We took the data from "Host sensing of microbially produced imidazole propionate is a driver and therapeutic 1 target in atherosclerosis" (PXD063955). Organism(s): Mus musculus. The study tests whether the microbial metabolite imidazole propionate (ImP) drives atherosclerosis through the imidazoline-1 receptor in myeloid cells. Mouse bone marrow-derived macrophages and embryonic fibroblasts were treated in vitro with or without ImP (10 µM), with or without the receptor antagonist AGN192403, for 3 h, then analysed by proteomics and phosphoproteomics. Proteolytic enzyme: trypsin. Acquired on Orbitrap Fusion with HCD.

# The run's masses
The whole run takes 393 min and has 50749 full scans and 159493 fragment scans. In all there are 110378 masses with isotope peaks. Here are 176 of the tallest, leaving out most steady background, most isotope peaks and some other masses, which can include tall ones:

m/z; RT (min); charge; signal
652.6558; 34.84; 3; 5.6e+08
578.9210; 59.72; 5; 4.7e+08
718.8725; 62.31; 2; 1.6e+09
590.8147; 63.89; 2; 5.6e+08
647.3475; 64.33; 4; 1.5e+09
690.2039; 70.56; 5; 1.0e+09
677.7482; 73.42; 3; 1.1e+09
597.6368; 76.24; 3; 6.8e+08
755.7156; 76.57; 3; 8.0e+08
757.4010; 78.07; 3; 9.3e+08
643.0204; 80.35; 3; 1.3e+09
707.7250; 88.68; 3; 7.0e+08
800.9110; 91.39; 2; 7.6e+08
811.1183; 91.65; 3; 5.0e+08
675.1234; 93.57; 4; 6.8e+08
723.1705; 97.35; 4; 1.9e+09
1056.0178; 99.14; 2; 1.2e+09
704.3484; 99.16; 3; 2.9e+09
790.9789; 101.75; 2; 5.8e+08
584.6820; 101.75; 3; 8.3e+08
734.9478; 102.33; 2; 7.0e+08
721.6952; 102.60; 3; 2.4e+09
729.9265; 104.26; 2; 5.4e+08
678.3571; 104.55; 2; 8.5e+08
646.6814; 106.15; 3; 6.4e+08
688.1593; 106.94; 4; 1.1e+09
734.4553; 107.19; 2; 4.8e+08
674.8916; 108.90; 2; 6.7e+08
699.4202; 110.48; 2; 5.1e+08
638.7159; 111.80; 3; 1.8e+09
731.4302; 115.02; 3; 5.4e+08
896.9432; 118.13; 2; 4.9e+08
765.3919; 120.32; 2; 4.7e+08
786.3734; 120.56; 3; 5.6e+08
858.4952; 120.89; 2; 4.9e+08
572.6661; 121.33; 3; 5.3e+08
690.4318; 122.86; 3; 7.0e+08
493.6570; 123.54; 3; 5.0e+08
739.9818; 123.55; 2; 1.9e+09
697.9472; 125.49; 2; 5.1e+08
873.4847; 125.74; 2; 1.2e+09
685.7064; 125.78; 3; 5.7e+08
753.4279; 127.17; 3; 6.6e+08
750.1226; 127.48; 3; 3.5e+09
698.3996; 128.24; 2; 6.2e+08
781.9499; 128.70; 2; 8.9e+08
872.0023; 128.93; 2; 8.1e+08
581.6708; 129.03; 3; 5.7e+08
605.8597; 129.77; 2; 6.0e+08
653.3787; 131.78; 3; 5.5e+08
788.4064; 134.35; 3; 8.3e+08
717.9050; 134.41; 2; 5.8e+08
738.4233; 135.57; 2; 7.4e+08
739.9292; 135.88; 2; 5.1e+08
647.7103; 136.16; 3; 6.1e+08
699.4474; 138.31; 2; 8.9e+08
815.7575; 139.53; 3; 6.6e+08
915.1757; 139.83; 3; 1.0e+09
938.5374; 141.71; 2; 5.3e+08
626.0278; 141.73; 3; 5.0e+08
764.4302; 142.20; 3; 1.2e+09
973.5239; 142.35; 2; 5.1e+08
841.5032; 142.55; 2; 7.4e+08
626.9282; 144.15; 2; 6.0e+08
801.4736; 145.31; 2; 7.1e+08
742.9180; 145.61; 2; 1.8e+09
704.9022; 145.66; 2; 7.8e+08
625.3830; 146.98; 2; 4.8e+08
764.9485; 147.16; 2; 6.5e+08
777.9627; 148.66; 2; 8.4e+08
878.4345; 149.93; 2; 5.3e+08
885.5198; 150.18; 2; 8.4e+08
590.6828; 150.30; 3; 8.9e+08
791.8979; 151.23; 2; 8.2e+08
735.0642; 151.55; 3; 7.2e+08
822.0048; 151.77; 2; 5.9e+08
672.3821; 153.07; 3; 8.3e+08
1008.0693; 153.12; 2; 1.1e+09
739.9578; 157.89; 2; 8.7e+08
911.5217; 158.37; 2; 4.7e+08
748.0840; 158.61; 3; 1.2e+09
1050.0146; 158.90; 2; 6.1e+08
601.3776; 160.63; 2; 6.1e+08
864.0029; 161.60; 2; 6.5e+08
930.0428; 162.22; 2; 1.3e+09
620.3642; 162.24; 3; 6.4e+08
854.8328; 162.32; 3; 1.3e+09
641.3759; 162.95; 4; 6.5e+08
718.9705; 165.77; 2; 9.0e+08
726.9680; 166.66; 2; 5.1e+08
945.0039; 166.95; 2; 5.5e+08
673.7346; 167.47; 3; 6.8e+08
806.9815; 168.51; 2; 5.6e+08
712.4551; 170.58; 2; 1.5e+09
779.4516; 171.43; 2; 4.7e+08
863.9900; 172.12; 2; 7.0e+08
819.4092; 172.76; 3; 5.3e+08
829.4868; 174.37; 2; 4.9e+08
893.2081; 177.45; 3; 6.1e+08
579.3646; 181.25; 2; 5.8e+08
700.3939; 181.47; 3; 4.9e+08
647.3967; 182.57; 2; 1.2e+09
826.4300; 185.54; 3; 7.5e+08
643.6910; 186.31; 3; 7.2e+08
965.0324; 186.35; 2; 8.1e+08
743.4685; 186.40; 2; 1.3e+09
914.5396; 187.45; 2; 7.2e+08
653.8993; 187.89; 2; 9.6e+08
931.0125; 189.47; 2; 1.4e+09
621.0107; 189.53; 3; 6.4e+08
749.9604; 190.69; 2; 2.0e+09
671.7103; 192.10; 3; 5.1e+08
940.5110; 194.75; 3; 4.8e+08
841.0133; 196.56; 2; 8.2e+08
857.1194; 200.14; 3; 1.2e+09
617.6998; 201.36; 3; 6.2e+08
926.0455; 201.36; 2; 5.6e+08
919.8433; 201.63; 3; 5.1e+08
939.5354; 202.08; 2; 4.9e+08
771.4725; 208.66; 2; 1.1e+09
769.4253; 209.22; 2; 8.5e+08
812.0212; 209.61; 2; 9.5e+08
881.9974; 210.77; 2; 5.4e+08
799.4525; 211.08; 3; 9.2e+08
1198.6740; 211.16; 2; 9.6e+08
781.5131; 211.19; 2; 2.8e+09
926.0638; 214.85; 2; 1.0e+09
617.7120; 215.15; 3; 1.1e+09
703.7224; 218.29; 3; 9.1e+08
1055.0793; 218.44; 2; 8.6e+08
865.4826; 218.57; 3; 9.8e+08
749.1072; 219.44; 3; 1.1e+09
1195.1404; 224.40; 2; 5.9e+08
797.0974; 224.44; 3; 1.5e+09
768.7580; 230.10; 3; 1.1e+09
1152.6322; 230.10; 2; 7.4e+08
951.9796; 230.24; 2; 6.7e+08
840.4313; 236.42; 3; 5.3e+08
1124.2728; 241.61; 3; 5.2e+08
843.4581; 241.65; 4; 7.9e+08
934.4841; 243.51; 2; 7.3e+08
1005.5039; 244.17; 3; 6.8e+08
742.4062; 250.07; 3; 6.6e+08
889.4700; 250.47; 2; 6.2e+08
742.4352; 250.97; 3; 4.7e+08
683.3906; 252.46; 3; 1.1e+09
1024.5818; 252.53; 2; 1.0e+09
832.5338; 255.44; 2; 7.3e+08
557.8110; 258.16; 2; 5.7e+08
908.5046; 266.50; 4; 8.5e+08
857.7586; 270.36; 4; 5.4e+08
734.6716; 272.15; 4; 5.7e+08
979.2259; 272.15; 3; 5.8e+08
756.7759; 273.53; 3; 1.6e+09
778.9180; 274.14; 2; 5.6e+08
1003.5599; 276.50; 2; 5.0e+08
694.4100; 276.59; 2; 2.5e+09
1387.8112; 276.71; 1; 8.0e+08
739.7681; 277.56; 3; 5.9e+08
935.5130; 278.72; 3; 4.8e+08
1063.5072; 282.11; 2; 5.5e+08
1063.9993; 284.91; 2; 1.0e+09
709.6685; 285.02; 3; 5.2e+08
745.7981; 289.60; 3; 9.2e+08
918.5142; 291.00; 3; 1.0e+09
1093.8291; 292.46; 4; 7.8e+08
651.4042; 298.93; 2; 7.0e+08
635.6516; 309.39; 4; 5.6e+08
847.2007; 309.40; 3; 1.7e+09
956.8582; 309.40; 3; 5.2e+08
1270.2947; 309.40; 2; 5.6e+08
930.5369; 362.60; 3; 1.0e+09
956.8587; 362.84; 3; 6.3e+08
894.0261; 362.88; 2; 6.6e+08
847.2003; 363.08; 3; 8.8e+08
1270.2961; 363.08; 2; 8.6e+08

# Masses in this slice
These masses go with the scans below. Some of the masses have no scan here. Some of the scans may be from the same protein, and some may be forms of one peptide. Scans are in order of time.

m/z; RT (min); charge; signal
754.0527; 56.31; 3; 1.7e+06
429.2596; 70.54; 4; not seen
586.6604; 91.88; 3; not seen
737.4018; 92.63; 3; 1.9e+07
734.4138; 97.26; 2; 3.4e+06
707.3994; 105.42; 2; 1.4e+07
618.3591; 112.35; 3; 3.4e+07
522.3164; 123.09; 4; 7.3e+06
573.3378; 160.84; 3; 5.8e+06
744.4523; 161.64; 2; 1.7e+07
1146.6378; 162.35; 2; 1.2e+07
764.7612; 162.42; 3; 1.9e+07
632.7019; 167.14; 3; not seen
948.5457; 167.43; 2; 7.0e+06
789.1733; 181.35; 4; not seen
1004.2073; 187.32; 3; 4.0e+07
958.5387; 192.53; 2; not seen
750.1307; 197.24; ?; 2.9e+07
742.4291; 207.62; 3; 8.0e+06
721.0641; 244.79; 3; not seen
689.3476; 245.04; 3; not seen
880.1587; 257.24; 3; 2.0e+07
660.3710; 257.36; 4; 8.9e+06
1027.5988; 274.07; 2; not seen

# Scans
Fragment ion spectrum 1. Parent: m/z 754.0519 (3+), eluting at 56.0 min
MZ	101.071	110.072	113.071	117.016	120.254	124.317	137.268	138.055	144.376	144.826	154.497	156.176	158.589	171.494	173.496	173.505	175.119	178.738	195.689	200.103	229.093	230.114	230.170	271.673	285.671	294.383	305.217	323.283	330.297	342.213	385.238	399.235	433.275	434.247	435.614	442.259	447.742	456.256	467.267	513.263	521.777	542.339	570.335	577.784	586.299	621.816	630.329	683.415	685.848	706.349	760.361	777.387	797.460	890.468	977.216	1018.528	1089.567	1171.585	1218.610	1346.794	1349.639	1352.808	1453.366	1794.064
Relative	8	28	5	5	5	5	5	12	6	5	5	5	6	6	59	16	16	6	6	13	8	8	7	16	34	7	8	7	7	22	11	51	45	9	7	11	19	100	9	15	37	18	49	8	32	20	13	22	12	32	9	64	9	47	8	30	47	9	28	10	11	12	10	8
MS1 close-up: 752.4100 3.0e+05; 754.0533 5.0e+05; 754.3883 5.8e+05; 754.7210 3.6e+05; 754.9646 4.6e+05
Best match: [TMTpro]-QHLNNMEAQLASQSTQR (0.99)
Source protein: Nucleoprotein TPR (Tpr, F6ZDS4)
Assignments:
  101.071 Q immonium
  110.072 H immonium
  175.119 y1
  200.103 internal-AQ
  229.093 internal-NN
  230.114 internal-TQ
  285.671 b2^2
  305.217 tag ion
  342.213 b3^2
  399.235 b4^2
  433.275 b1
  447.742 b5-17^2
  456.256 b5^2
  513.263 b6-17^2
  521.777 b6^2
  542.339 a2
  570.335 b2
  577.784 b7-17^2
  586.299 b7^2
  621.816 b8^2
  683.415 b3
  685.848 b9^2
  706.349 y6
  760.361 y7-17
  777.387 y7
  797.460 b4
  890.468 y8
  1018.528 y9
  1089.567 y10
  1171.585 b7
  1218.610 y11
  1349.639 y12

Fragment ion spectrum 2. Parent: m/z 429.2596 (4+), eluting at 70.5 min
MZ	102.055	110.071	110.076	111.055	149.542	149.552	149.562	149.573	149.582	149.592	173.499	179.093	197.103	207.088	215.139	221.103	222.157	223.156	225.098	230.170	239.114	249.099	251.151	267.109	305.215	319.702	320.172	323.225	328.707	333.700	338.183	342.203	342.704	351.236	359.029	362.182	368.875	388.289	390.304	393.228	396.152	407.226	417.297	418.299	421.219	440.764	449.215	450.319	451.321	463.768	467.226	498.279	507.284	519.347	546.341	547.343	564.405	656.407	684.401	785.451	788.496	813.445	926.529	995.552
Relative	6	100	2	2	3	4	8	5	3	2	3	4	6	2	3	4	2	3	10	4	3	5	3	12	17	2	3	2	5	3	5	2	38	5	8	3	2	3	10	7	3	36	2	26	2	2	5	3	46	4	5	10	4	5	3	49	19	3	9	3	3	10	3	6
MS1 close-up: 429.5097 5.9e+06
Best match: [TMTpro]-LEHEISHLK[TMTpro] (0.99)
Source protein: Nucleoprotein TPR (Tpr, F6ZDS4)
Assignments:
  102.055 E immonium
  110.071 H immonium
  197.103 internal-SH-28
  207.088 internal-SH-18
  223.156 internal-HL-28
  225.098 internal-SH
  239.114 internal-EH-28
  249.099 internal-EH-18
  251.151 internal-HL
  267.109 internal-EH
  305.215 tag ion
  320.172 internal-ISH-18
  333.700 b3-18^2
  338.183 internal-ISH
  342.704 b3^2
  351.236 y3^2
  390.304 a1
  396.152 internal-EHE
  407.226 b4^2
  418.299 b1
  451.321 y1
  463.768 b5^2
  467.226 internal-HEIS
  498.279 b6-18^2
  507.284 b6^2
  519.347 a2
  547.343 b2
  564.405 y2
  656.407 a3
  684.401 b3
  785.451 a4
  788.496 y4
  813.445 b4
  926.529 b5
  995.552 b6-18

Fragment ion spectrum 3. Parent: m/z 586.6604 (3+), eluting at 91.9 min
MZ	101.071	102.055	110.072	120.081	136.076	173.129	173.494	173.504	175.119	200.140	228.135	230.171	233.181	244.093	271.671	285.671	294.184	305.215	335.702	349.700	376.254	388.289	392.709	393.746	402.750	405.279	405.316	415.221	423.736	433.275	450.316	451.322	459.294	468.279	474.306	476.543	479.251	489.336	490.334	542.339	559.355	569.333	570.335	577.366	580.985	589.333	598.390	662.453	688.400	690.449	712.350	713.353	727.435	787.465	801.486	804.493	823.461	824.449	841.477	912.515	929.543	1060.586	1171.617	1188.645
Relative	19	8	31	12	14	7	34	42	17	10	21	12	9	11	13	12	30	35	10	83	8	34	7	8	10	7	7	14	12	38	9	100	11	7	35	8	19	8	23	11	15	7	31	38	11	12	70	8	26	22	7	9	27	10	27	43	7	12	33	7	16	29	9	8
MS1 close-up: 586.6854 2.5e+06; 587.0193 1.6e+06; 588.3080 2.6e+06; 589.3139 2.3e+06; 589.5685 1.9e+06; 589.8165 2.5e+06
Best match: [TMTpro]-QHQMQLVDSIVR (0.99)
Source protein: Nucleoprotein TPR (Tpr, F6ZDS4)
Assignments:
  101.071 Q immonium
  110.072 H immonium
  175.119 y1
  285.671 b2^2
  305.215 tag ion
  335.702 y6-18^2
  349.700 b3^2
  405.279 a1
  415.221 b4^2
  433.275 b1
  474.306 y4
  479.251 b5^2
  542.339 a2
  570.335 b2
  580.985 precursor-17^3
  589.333 y5
  688.400 y6
  801.486 y7
  912.515 y8-17
  929.543 y8
  1060.586 y9
  1171.617 y10-17
  1188.645 y10

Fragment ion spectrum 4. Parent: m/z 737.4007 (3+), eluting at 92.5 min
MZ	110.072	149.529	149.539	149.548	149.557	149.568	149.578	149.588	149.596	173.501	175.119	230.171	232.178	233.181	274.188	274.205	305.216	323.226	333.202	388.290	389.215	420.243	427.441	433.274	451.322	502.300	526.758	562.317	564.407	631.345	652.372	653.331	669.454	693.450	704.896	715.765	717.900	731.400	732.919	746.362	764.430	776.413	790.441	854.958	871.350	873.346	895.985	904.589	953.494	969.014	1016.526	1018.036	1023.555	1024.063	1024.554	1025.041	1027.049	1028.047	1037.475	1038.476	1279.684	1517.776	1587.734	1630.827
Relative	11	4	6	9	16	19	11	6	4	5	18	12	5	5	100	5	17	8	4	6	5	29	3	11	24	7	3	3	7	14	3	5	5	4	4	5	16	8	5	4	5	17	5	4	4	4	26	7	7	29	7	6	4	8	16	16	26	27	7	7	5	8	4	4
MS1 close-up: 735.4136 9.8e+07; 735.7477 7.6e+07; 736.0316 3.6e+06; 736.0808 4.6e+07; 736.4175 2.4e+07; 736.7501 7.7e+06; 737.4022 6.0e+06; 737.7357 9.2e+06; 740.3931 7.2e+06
Best match: [TMTpro]-N[Deamidated]GALDQQK[TMTpro]DELDVR (0.99)
Source protein: Nucleoprotein TPR (Tpr, F6ZDS4)
Assignments:
  175.119 y1
  274.188 y2
  305.216 tag ion
  389.215 y3
  420.243 b1
  502.300 y4
  631.345 y5
  717.900 y9^2
  731.400 precursor-18^3
  732.919 b8^2
  776.413 b5
  790.441 b9^2
  854.958 b10^2
  895.985 y13^2
  969.014 b12^2

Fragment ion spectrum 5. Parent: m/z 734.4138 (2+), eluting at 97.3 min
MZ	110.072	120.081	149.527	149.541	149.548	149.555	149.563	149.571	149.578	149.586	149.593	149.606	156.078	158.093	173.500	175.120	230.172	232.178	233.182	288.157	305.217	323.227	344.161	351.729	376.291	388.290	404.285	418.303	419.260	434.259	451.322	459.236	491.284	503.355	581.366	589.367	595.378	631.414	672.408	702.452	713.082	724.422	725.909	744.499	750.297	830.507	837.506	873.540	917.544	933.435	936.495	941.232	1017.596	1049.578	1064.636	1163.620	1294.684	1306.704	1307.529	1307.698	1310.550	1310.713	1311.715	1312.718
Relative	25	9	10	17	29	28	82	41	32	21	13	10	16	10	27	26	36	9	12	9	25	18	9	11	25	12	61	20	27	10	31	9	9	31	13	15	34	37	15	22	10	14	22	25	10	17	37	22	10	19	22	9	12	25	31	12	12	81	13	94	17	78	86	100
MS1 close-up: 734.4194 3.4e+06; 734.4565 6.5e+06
Best match: [TMTpro]-NLGIQSQFTR (0.90)
Source protein: Nucleoprotein TPR (Tpr, F6ZDS4)
Assignments:
  120.081 F immonium
  158.093 y1-17
  175.120 y1
  305.217 tag ion
  419.260 b1
  589.367 b3
  702.452 b4
  725.909 precursor-17^2
  830.507 b5
  917.544 b6
  936.495 y8
  1049.578 y9
Probably co-isolated: [TMTpro]-VVQLEGSK[TMTpro], charge 2, m/z 734.46; its peaks: y1 451.322, b2 503.355, y3 595.378, b3 631.414, y4 724.422, b4 744.499, y5 837.506, b5 873.540, b7 1017.596, y7 1064.636

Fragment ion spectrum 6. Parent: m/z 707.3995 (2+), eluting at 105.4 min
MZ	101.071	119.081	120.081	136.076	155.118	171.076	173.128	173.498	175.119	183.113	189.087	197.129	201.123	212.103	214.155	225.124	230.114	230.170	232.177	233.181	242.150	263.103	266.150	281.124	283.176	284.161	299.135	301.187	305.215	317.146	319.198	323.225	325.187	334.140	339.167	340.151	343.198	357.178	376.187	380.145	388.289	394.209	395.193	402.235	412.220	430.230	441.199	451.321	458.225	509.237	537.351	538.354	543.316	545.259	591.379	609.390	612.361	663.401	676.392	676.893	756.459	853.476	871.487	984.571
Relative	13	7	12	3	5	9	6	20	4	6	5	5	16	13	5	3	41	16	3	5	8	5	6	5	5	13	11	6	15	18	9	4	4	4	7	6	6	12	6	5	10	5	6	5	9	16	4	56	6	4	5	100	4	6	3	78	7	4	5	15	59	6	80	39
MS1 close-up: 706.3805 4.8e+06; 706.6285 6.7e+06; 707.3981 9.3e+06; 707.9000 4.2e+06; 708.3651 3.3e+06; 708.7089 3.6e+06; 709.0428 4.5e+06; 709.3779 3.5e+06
Best match: ISTQLDFASK[TMTpro] (0.99)
Source protein: Nucleoprotein TPR (Tpr, F6ZDS4)
Assignments:
  101.071 Q immonium
  120.081 F immonium
  171.076 internal-ST-18
  173.128 a2
  183.113 b2-18
  189.087 internal-ST
  201.123 b2
  212.103 internal-TQ-18
  214.155 internal-QL-28
  230.114 internal-TQ
  242.150 internal-QL
  263.103 internal-DF
  284.161 b3-18
  299.135 internal-STQ-18
  305.215 tag ion
  317.146 internal-STQ
  325.187 internal-TQL-18
  334.140 internal-DFA
  343.198 internal-TQL
  357.178 internal-QLD
  376.187 internal-LDF
  402.235 a4
  412.220 b4-18
  430.230 b4
  451.321 y1
  458.225 internal-TQLD
  538.354 y2
  543.316 b5
  591.379 y3-18
  609.390 y3
  756.459 y4
  853.476 y5-18
  871.487 y5
  984.571 y6

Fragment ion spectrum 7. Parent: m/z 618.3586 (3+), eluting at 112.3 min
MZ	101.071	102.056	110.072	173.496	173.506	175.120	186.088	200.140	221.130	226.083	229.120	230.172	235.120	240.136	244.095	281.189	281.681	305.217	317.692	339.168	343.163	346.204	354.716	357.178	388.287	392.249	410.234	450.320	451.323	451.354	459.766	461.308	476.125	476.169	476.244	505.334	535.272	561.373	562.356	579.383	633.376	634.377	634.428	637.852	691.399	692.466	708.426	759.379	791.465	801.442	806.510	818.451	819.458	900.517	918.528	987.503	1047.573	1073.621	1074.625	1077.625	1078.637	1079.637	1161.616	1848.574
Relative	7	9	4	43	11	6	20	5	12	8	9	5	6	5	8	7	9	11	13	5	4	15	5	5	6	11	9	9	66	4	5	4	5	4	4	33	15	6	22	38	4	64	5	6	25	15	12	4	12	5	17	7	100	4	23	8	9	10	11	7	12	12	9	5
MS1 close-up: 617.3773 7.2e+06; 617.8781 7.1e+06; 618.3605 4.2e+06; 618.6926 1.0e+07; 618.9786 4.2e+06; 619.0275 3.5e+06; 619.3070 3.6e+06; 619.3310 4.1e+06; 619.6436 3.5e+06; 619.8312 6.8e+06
Best match: [TMTpro]-SLEGQVENLQK[TMTpro] (0.99)
Source protein: Nucleoprotein TPR (Tpr, F6ZDS4)
Assignments:
  101.071 Q immonium
  102.056 E immonium
  186.088 internal-GQ
  226.083 internal-EN-18
  229.120 internal-VE
  244.095 internal-EN
  281.681 y2-17^2
  305.217 tag ion
  339.168 internal-QVE-18
  343.163 internal-VEN
  357.178 internal-QVE
  392.249 b1
  451.323 y1
  459.766 y5-17^2
  505.334 b2
  561.373 y2-18
  562.356 y2-17
  579.383 y2
  634.377 b3
  691.399 b4
  692.466 y3
  791.465 a5
  801.442 b5-18
  806.510 y4
  819.458 b5
  900.517 b6-18
  918.528 b6
  1047.573 b7
  1161.616 b8

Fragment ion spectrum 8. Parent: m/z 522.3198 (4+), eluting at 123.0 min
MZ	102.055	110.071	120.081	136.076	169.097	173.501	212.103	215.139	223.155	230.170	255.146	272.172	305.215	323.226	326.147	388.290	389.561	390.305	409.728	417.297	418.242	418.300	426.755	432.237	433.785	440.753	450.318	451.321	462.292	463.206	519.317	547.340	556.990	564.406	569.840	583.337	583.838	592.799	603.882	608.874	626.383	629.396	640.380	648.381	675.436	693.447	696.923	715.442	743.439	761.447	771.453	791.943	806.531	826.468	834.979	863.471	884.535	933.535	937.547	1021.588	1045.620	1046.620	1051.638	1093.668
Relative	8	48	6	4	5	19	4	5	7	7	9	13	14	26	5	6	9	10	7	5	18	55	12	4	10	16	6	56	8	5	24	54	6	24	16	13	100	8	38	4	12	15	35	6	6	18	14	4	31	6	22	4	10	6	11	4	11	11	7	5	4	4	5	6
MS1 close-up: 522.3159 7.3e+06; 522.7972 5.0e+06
Best match: [TMTpro]-EK[TMTpro]GNEILELK[TMTpro] as its M+1 isotope (0.90)
Source protein: Nucleoprotein TPR (Tpr, F6ZDS4)
Assignments:
  102.055 E immonium
  305.215 tag ion
  433.785 b2^2
  451.321 y1
  462.292 b3^2
  519.317 b4^2
  564.406 y2
  583.838 b5^2
  640.380 b6^2
  675.436 y3-18
  693.447 y3
  696.923 b7^2
  761.447 b8^2
  806.531 y4

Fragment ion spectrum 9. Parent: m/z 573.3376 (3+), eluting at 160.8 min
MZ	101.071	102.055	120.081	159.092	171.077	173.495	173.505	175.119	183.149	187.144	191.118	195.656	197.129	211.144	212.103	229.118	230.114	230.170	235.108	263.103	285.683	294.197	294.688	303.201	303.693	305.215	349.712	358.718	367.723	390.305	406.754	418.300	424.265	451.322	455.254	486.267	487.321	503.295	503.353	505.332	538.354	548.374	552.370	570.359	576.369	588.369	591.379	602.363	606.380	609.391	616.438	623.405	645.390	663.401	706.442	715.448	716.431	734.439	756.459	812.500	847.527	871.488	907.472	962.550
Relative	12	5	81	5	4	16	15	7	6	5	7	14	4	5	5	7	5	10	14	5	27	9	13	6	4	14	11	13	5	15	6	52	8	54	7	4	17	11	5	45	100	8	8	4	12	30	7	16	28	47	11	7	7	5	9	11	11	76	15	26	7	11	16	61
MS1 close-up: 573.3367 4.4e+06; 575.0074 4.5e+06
Compared with scan 6, the neutral mass is about 304.21 Da heavier. The peaks in common include that scan's y1, y2, y3, y4 and y5. Shifted by that mass: scan 6's b2 to 505.332, b4 to 734.439, b5 to 847.527.
Best match: [TMTpro]-ISTQLDFASK[TMTpro] (0.99)
Source protein: Nucleoprotein TPR (Tpr, F6ZDS4)
Assignments:
  101.071 Q immonium
  120.081 F immonium
  212.103 internal-TQ-18
  229.118 internal-LD
  230.114 internal-TQ
  235.108 internal-DF-28
  263.103 internal-DF
  305.215 tag ion
  390.305 a1
  418.300 b1
  451.322 y1
  487.321 b2-18
  505.332 b2
  538.354 y2
  588.369 b3-18
  591.379 y3-18
  606.380 b3
  609.391 y3
  706.442 a4
  716.431 b4-18
  734.439 b4
  756.459 y4
  847.527 b5
  871.488 y5
  962.550 b6

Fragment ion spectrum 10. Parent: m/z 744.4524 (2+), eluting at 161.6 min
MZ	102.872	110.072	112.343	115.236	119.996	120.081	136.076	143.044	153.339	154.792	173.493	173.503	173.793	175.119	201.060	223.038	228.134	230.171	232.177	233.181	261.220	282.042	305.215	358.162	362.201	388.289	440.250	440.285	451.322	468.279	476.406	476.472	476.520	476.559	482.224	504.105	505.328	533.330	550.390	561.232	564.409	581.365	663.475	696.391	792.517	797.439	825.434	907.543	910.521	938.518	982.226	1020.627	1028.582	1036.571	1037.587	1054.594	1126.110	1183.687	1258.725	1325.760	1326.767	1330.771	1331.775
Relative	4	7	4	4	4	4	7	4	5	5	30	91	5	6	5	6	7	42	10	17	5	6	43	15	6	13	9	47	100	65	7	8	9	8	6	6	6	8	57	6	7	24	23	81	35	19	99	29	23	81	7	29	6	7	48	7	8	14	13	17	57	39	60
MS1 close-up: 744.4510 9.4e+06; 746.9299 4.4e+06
Best match: [TMTpro]-YLDEIVK[TMTpro] (0.99)
Source protein: Nucleoprotein TPR (Tpr, F6ZDS4)
Assignments:
  136.076 Y immonium
  305.215 tag ion
  358.162 internal-LDE
  440.285 a1
  451.322 y1
  468.279 b1
  550.390 y2
  581.365 b2
  663.475 y3
  696.391 b3
  792.517 y4
  797.439 a4
  825.434 b4
  907.543 y5
  910.521 a5
  938.518 b5
  1020.627 y6
  1037.587 b6

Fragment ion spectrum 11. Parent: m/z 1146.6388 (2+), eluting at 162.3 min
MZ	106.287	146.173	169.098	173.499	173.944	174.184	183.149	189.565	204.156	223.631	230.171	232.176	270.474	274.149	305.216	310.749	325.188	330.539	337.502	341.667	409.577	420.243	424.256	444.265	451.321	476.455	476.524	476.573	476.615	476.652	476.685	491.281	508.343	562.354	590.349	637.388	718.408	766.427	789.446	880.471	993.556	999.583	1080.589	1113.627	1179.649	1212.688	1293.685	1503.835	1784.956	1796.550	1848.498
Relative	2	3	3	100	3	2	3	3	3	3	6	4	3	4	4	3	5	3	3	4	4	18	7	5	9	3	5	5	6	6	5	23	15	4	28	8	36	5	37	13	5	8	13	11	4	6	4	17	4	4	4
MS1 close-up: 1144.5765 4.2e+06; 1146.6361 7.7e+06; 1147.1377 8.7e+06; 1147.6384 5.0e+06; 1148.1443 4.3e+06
Best match: [TMTpro]-DAVQAPLNVSLNEEGK[TMTpro] (0.99)
Source protein: Nucleoprotein TPR (Tpr, F6ZDS4)
Assignments:
  169.098 internal-AP
  305.216 tag ion
  325.188 internal-PLN
  420.243 b1
  424.256 internal-PLNV
  451.321 y1
  491.281 b2
  508.343 y2
  562.354 a3
  590.349 b3
  637.388 y3
  718.408 b4
  766.427 y4
  789.446 b5
  880.471 y5
  993.556 y6
  999.583 b7
  1080.589 y7
  1113.627 b8
  1179.649 y8
  1212.688 b9
  1503.835 y11
  1784.956 b14

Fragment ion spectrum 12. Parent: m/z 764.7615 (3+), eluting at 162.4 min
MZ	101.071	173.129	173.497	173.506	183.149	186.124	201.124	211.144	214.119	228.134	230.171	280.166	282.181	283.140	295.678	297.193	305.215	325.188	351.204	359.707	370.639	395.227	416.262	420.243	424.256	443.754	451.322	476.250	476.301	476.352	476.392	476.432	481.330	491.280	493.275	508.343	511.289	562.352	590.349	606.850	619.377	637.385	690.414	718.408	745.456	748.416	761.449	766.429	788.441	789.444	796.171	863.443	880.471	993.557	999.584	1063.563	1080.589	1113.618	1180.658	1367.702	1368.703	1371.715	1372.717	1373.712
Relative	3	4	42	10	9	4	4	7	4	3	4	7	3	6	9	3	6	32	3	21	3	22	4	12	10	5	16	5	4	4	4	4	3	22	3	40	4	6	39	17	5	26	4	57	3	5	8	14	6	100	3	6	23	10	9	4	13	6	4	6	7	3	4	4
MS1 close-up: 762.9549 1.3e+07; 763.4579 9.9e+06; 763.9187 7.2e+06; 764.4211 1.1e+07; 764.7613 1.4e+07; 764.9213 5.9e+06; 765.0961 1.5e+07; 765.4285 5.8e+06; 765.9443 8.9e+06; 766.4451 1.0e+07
Same neutral mass as scan 11, in a different charge state and at about the same time. Shared peaks include scan 11's b8, y1, y2, y3, y4, y5, y6 and y7.
Best match: [TMTpro]-DAVQAPLNVSLNEEGK[TMTpro] (0.99)
Source protein: Nucleoprotein TPR (Tpr, F6ZDS4)
Assignments:
  101.071 Q immonium
  173.129 internal-SL-28
  183.149 internal-PL-28
  186.124 internal-NV-28
  201.124 internal-SL
  211.144 internal-PL
  214.119 internal-NV
  228.134 internal-VQ
  282.181 internal-APL
  305.215 tag ion
  325.188 internal-PLN
  420.243 b1
  424.256 internal-PLNV
  451.322 y1
  491.280 b2
  508.343 y2
  511.289 internal-PLNVS
  562.352 a3
  590.349 b3
  619.377 y3-18
  637.385 y3
  690.414 a4
  718.408 b4
  748.416 y4-18
  761.449 a5
  766.429 y4
  789.444 b5
  863.443 y5-17
  880.471 y5
  993.557 y6
  999.584 b7
  1063.563 y7-17
  1080.589 y7
  1113.618 b8

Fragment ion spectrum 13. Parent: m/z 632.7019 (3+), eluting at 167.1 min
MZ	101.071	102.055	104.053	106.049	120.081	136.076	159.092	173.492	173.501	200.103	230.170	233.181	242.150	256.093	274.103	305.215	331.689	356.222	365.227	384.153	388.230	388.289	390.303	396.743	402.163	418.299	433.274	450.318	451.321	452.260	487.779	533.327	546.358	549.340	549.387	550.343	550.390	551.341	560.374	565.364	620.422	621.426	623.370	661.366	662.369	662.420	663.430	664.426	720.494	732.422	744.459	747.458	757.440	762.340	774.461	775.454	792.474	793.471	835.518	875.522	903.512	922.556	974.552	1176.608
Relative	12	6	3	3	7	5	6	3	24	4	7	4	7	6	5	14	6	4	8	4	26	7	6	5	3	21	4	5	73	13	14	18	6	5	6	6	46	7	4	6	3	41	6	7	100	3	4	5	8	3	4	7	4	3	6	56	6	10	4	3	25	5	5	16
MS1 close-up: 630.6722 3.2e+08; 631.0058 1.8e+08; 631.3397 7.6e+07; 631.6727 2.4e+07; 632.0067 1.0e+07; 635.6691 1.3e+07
Best match: [TMTpro]-LDELQASDVAVK[TMTpro] (0.99)
Source protein: Nucleoprotein TPR (Tpr, F6ZDS4)
Assignments:
  101.071 Q immonium
  102.055 E immonium
  200.103 internal-QA
  242.150 internal-LQ
  256.093 internal-ASD-18
  274.103 internal-ASD
  305.215 tag ion
  390.303 a1
  402.163 internal-QASD
  418.299 b1
  451.321 y1
  533.327 b2
  550.390 y2
  621.426 y3
  662.369 b3
  720.494 y4
  747.458 a4
  757.440 b4-18
  775.454 b4
  835.518 y5
  875.522 a5
  903.512 b5
  922.556 y6
  974.552 b6
  1176.608 b8

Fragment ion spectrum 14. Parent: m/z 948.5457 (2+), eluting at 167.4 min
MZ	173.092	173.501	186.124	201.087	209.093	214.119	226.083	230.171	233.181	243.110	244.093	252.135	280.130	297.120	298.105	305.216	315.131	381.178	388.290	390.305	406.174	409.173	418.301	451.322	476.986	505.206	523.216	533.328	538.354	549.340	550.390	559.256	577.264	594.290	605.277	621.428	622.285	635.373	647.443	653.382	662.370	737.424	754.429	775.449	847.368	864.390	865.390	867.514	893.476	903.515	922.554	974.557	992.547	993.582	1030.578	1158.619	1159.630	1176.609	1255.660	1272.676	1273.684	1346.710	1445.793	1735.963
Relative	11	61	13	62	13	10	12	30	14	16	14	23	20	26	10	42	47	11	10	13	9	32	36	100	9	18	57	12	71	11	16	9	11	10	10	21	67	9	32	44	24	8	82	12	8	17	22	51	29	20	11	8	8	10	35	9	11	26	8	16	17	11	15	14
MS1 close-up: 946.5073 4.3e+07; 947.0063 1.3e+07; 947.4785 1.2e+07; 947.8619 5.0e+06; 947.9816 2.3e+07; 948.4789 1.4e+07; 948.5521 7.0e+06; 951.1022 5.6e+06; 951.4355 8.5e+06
The same neutral mass as scan 13, at another charge and at about the same time. The peaks in common include scan 13's b4, b5, b6, b8, y1, y2, y3 and y6.
Best match: [TMTpro]-LDELQASDVAVK[TMTpro] (0.90)
Source protein: Nucleoprotein TPR (Tpr, F6ZDS4)
Assignments:
  305.216 tag ion
  390.305 a1
  418.301 b1
  451.322 y1
  533.328 b2
  550.390 y2
  621.428 y3
  662.370 b3
  775.449 b4
  903.515 b5
  922.554 y6
  974.557 b6
  993.582 y7
  1176.609 b8
  1346.710 b10
  1445.793 b11

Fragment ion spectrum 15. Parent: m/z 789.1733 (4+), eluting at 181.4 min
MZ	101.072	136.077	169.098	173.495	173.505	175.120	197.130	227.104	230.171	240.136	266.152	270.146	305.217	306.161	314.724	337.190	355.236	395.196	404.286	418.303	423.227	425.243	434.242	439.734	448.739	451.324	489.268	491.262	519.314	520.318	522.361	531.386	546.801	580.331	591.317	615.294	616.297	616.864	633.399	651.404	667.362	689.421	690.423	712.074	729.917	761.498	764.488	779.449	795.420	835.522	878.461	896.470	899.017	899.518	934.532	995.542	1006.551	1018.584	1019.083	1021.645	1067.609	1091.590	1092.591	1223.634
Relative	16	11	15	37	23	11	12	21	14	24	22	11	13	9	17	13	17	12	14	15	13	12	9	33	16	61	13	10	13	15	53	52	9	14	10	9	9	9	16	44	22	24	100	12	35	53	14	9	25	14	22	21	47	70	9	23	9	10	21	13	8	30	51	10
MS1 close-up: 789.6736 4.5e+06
Best match: [TMTpro]-SSTSQTVSTPAPEPVIDSTEAIEAK[TMTpro] (0.90)
Source protein: Nucleoprotein TPR (Tpr, F6ZDS4)
Assignments:
  101.072 Q immonium
  266.152 internal-PAP
  270.146 internal-TPA
  305.217 tag ion
  395.196 internal-PAPE
  423.227 internal-PEPV
  425.243 internal-PVID
  451.324 y1
  522.361 y2
  580.331 b3
  591.317 internal-PAPEPV
  633.399 y3-18
  651.404 y3
  667.362 b4
  764.488 y4
  795.420 b5
  835.522 y5
  878.461 b6-18
  896.470 b6
  995.542 b7

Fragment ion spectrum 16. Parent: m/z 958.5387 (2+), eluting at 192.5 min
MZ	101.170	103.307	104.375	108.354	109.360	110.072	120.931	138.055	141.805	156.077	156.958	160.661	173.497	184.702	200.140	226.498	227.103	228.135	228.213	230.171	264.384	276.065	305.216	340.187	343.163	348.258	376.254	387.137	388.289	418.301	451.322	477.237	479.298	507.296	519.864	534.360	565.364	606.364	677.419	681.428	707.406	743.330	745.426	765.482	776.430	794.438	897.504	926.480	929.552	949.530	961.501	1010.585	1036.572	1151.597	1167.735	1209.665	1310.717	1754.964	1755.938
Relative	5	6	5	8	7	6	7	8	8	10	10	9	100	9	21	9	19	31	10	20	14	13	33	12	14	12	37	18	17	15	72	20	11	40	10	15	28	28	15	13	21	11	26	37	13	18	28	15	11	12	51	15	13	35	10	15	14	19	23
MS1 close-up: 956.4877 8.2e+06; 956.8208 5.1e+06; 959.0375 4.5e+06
Best match: [TMTpro]-AMVTSLEDSLNK[TMTpro] (0.99)
Source protein: Nucleoprotein TPR (Tpr, F6ZDS4)
Assignments:
  305.216 tag ion
  348.258 a1
  376.254 b1
  451.322 y1
  479.298 a2
  507.296 b2
  565.364 y2
  606.364 b3
  707.406 b4
  765.482 y4
  776.430 b5-18
  794.438 b5
  949.530 precursor-18^2
  1036.572 b7
  1151.597 b8
  1209.665 y8
  1310.717 y9

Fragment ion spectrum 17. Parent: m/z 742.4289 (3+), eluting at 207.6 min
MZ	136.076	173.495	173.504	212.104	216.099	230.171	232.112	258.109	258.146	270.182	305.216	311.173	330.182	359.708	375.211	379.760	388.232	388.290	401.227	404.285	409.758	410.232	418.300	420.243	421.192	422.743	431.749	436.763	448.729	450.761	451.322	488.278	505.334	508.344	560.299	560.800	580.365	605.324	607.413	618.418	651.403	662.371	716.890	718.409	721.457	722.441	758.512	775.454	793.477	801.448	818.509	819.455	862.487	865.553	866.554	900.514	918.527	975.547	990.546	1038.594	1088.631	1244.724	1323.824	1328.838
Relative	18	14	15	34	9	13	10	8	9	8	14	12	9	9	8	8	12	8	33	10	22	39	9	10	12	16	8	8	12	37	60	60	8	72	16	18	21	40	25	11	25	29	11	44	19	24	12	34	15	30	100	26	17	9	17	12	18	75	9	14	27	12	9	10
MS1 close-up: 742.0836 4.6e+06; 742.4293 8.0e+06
Best match: [TMTpro]-DGQLTVGLVGYPNVGK[TMTpro] (0.99)
Source protein: Large subunit GTPase 1 homolog (Lsg1, Q3UM18)
Assignments:
  136.076 Y immonium
  212.104 internal-PN
  258.146 internal-TVG
  270.182 internal-VGL
  305.216 tag ion
  311.173 internal-PNV
  409.758 y5^2
  420.243 b1
  451.322 y1
  508.344 y2
  605.324 b3
  607.413 y3
  718.409 b4
  721.457 y4
  801.448 b5-18
  818.509 y5
  819.455 b5
  900.514 b6-18
  918.527 b6
  975.547 b7
  1038.594 y7
  1088.631 b8
  1244.724 b10

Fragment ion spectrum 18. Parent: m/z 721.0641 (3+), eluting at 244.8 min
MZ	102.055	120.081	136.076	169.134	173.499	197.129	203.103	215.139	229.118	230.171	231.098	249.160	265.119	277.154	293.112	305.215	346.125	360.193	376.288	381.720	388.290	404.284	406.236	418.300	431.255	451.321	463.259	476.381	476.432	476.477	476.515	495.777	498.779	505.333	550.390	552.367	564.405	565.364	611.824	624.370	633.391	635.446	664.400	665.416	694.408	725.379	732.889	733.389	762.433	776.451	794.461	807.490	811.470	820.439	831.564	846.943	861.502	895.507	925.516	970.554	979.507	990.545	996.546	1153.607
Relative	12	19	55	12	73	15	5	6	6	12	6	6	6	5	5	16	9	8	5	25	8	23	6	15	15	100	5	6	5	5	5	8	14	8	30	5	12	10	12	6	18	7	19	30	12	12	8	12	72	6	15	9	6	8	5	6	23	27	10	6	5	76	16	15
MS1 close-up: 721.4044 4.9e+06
Best match: [TMTpro]-LSQEVEYLTEDVK[TMTpro] (0.90)
Source protein: Nucleoprotein TPR (Tpr, F6ZDS4)
Assignments:
  102.055 E immonium
  136.076 Y immonium
  197.129 internal-LT-18
  203.103 internal-TE-28
  215.139 internal-LT
  229.118 internal-EV
  231.098 internal-TE
  249.160 internal-YL-28
  265.119 internal-EY-28
  277.154 internal-YL
  293.112 internal-EY
  305.215 tag ion
  346.125 internal-TED
  418.300 b1
  451.321 y1
  505.333 b2
  550.390 y2
  633.391 b3
  665.416 y3
  762.433 b4
  776.451 y4-18
  794.461 y4
  861.502 b5
  895.507 y5
  990.545 b6
  1153.607 b7

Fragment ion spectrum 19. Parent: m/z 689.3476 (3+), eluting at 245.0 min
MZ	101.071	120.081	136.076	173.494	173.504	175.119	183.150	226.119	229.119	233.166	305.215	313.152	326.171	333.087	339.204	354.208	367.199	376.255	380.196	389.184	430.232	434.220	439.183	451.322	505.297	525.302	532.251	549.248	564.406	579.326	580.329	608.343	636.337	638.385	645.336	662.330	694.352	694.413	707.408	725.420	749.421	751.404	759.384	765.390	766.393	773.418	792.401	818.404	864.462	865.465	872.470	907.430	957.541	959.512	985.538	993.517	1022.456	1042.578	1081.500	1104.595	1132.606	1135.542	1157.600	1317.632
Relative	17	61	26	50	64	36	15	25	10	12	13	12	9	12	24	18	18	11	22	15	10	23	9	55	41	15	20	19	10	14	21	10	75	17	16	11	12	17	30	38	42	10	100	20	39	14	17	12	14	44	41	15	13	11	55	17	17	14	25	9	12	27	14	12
Best match: [TMTpro]-AEMIC[Carbamidomethyl]N[Deamidated]GILPIDQMR (0.99)
Source protein: Large subunit GTPase 1 homolog (Lsg1, Q3UM18)
Assignments:
  101.071 Q immonium
  175.119 y1
  305.215 tag ion
  326.171 internal-PID
  333.087 internal-C[Carbamidomethyl]N[Deamidated]G
  376.255 b1
  380.196 y6^2
  434.220 y3
  505.297 b2
  549.248 y4
  608.343 a3
  636.337 b3
  662.330 y5
  749.421 b4
  759.384 y6
  872.470 y7
  1042.578 y9
  1081.500 b7
  1157.600 y10
  1317.632 y11

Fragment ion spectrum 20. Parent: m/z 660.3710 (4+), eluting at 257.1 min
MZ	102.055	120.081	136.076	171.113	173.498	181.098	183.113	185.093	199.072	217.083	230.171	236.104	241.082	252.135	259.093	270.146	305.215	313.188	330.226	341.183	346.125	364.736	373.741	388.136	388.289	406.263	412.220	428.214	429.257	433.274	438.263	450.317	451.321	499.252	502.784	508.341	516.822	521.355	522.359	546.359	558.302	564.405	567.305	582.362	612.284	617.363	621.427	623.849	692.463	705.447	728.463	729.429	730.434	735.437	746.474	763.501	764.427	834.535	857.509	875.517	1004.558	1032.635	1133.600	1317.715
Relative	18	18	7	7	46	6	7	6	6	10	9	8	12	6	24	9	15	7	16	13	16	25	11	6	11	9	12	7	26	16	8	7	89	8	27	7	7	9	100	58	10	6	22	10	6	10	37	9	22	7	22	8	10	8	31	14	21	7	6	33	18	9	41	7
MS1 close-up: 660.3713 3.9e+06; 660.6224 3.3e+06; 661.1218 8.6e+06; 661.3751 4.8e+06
Best match: [TMTpro]-GAILSEEELAAMSPTAAAVAK[TMTpro] (0.99)
Source protein: Nucleoprotein TPR (Tpr, F6ZDS4)
Assignments:
  102.055 E immonium
  171.113 internal-AV
  185.093 internal-SP
  199.072 internal-SE-18
  217.083 internal-SE
  241.082 internal-EE-18
  252.135 internal-PTA-18
  259.093 internal-EE
  270.146 internal-PTA
  305.215 tag ion
  313.188 internal-AAAV
  341.183 internal-PTAA
  346.125 internal-SEE
  373.741 y5-17^2
  388.136 internal-EEE
  412.220 internal-PTAAA
  433.274 b2
  451.321 y1
  516.822 y8^2
  522.359 y2
  546.359 b3
  621.427 y3
  692.463 y4
  728.463 b5-18
  746.474 b5
  763.501 y5
  834.535 y6
  857.509 b6-18
  875.517 b6
  1004.558 b7
  1032.635 y8
  1133.600 b8
  1317.715 b10

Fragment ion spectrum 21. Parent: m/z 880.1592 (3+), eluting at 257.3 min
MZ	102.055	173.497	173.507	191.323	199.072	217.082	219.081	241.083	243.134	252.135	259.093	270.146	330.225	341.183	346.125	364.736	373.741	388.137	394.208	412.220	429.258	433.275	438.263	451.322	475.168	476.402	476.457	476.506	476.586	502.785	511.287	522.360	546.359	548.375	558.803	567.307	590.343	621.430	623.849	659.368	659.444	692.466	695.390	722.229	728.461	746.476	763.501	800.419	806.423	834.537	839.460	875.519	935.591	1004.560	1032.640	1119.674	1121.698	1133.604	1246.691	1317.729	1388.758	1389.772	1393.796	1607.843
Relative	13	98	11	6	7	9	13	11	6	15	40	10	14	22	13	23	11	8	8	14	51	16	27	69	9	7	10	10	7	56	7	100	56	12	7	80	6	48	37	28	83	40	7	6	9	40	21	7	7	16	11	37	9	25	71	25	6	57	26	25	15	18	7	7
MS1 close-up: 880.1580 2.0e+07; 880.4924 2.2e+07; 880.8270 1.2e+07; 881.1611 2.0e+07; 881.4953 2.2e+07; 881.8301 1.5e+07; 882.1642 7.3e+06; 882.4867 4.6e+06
Same neutral mass as scan 20, in a different charge state and at about the same time. Recurring here: that scan's b10, y1, y2, y3, y4, y5, y6 and y8.
Best match: [TMTpro]-GAILSEEELAAMSPTAAAVAK[TMTpro] (0.99)
Source protein: Nucleoprotein TPR (Tpr, F6ZDS4)
Assignments:
  102.055 E immonium
  199.072 internal-SE-18
  217.082 internal-SE
  219.081 internal-MS
  241.083 internal-EE-18
  243.134 internal-EL
  252.135 internal-PTA-18
  259.093 internal-EE
  270.146 internal-PTA
  341.183 internal-PTAA
  346.125 internal-SEE
  373.741 y5-17^2
  388.137 internal-EEE
  412.220 internal-PTAAA
  433.275 b2
  451.322 y1
  475.168 internal-SEEE
  511.287 internal-PTAAAV
  522.360 y2
  546.359 b3
  621.430 y3
  659.444 b4
  692.466 y4
  728.461 b5-18
  746.476 b5
  763.501 y5
  834.537 y6
  875.519 b6
  935.591 y7
  1004.560 b7
  1032.640 y8
  1119.674 y9
  1133.604 b8
  1246.691 b9
  1317.729 b10
  1388.758 b11
  1389.772 b11 iso1

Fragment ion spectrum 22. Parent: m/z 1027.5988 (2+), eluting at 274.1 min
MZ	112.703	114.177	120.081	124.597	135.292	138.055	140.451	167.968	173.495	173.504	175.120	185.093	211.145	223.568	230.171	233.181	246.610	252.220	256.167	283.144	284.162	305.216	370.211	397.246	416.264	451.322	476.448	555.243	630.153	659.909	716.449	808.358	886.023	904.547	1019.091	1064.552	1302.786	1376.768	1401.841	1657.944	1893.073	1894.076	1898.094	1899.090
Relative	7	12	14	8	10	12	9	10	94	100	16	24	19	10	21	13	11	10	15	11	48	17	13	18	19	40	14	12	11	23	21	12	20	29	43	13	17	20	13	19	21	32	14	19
Best match: [Acetyl]-AAVLQQVLERPELNK[TMTpro] (0.99)
Source protein: Nucleoprotein TPR (Tpr, F6ZDS4)
Assignments:
  185.093 b2
  256.167 a3
  284.162 b3
  305.216 tag ion
  370.211 internal-LQQ
  397.246 b4
  451.322 y1
  886.023 y12^2
  904.547 y5
  1019.091 precursor-17^2
  1302.786 y8
  1376.768 b12
  1401.841 y9
  1657.944 y11

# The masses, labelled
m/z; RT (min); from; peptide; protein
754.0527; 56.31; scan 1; [TMTpro]-QHLNNMEAQLASQSTQR; Tpr
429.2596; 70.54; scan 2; [TMTpro]-LEHEISHLK[TMTpro]; Tpr
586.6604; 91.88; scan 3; [TMTpro]-QHQMQLVDSIVR; Tpr
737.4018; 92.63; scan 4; [TMTpro]-N[Deamidated]GALDQQK[TMTpro]DELDVR; Tpr
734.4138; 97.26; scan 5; [TMTpro]-NLGIQSQFTR; Tpr
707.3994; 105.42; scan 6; ISTQLDFASK[TMTpro]; Tpr
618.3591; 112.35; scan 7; [TMTpro]-SLEGQVENLQK[TMTpro]; Tpr
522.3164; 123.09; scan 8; [TMTpro]-EK[TMTpro]GNEILELK[TMTpro] as its M+1 isotope; Tpr
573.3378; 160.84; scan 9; [TMTpro]-ISTQLDFASK[TMTpro]; Tpr
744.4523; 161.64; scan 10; [TMTpro]-YLDEIVK[TMTpro]; Tpr
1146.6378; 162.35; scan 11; [TMTpro]-DAVQAPLNVSLNEEGK[TMTpro]; Tpr
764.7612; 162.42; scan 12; [TMTpro]-DAVQAPLNVSLNEEGK[TMTpro]; Tpr
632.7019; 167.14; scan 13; [TMTpro]-LDELQASDVAVK[TMTpro]; Tpr
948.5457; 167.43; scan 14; [TMTpro]-LDELQASDVAVK[TMTpro]; Tpr
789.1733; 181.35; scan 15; [TMTpro]-SSTSQTVSTPAPEPVIDSTEAIEAK[TMTpro]; Tpr
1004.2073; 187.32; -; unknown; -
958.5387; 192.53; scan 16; [TMTpro]-AMVTSLEDSLNK[TMTpro]; Tpr
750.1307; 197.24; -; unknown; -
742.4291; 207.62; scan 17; [TMTpro]-DGQLTVGLVGYPNVGK[TMTpro]; Lsg1
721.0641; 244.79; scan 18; [TMTpro]-LSQEVEYLTEDVK[TMTpro]; Tpr
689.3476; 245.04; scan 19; [TMTpro]-AEMIC[Carbamidomethyl]N[Deamidated]GILPIDQMR; Lsg1
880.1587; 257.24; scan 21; [TMTpro]-GAILSEEELAAMSPTAAAVAK[TMTpro]; Tpr
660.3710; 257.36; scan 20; [TMTpro]-GAILSEEELAAMSPTAAAVAK[TMTpro]; Tpr
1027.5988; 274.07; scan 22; [Acetyl]-AAVLQQVLERPELNK[TMTpro]; Tpr

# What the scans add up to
- Scans 1, 2, 3, 4, 5, 6, 7, 8, 9, 10, 11, 12, 13, 14, 15, 16, 18, 20, 21 and 22: 16 peptides of Nucleoprotein TPR (Tpr, F6ZDS4). These scans cover residues 76-90, 180-189, 208-220, 240-251, 288-297, 441-461, 496-502, 672-683, 719-743, 788-797, 918-926, 980-996, 1041-1052, 1250-1265, 1566-1576 and 1655-1668 of its 2431 residues.
- Scans 17 and 19: 2 peptides of Large subunit GTPase 1 homolog (Lsg1, Q3UM18). These scans cover residues 370-385 and 437-451 of its 644 residues.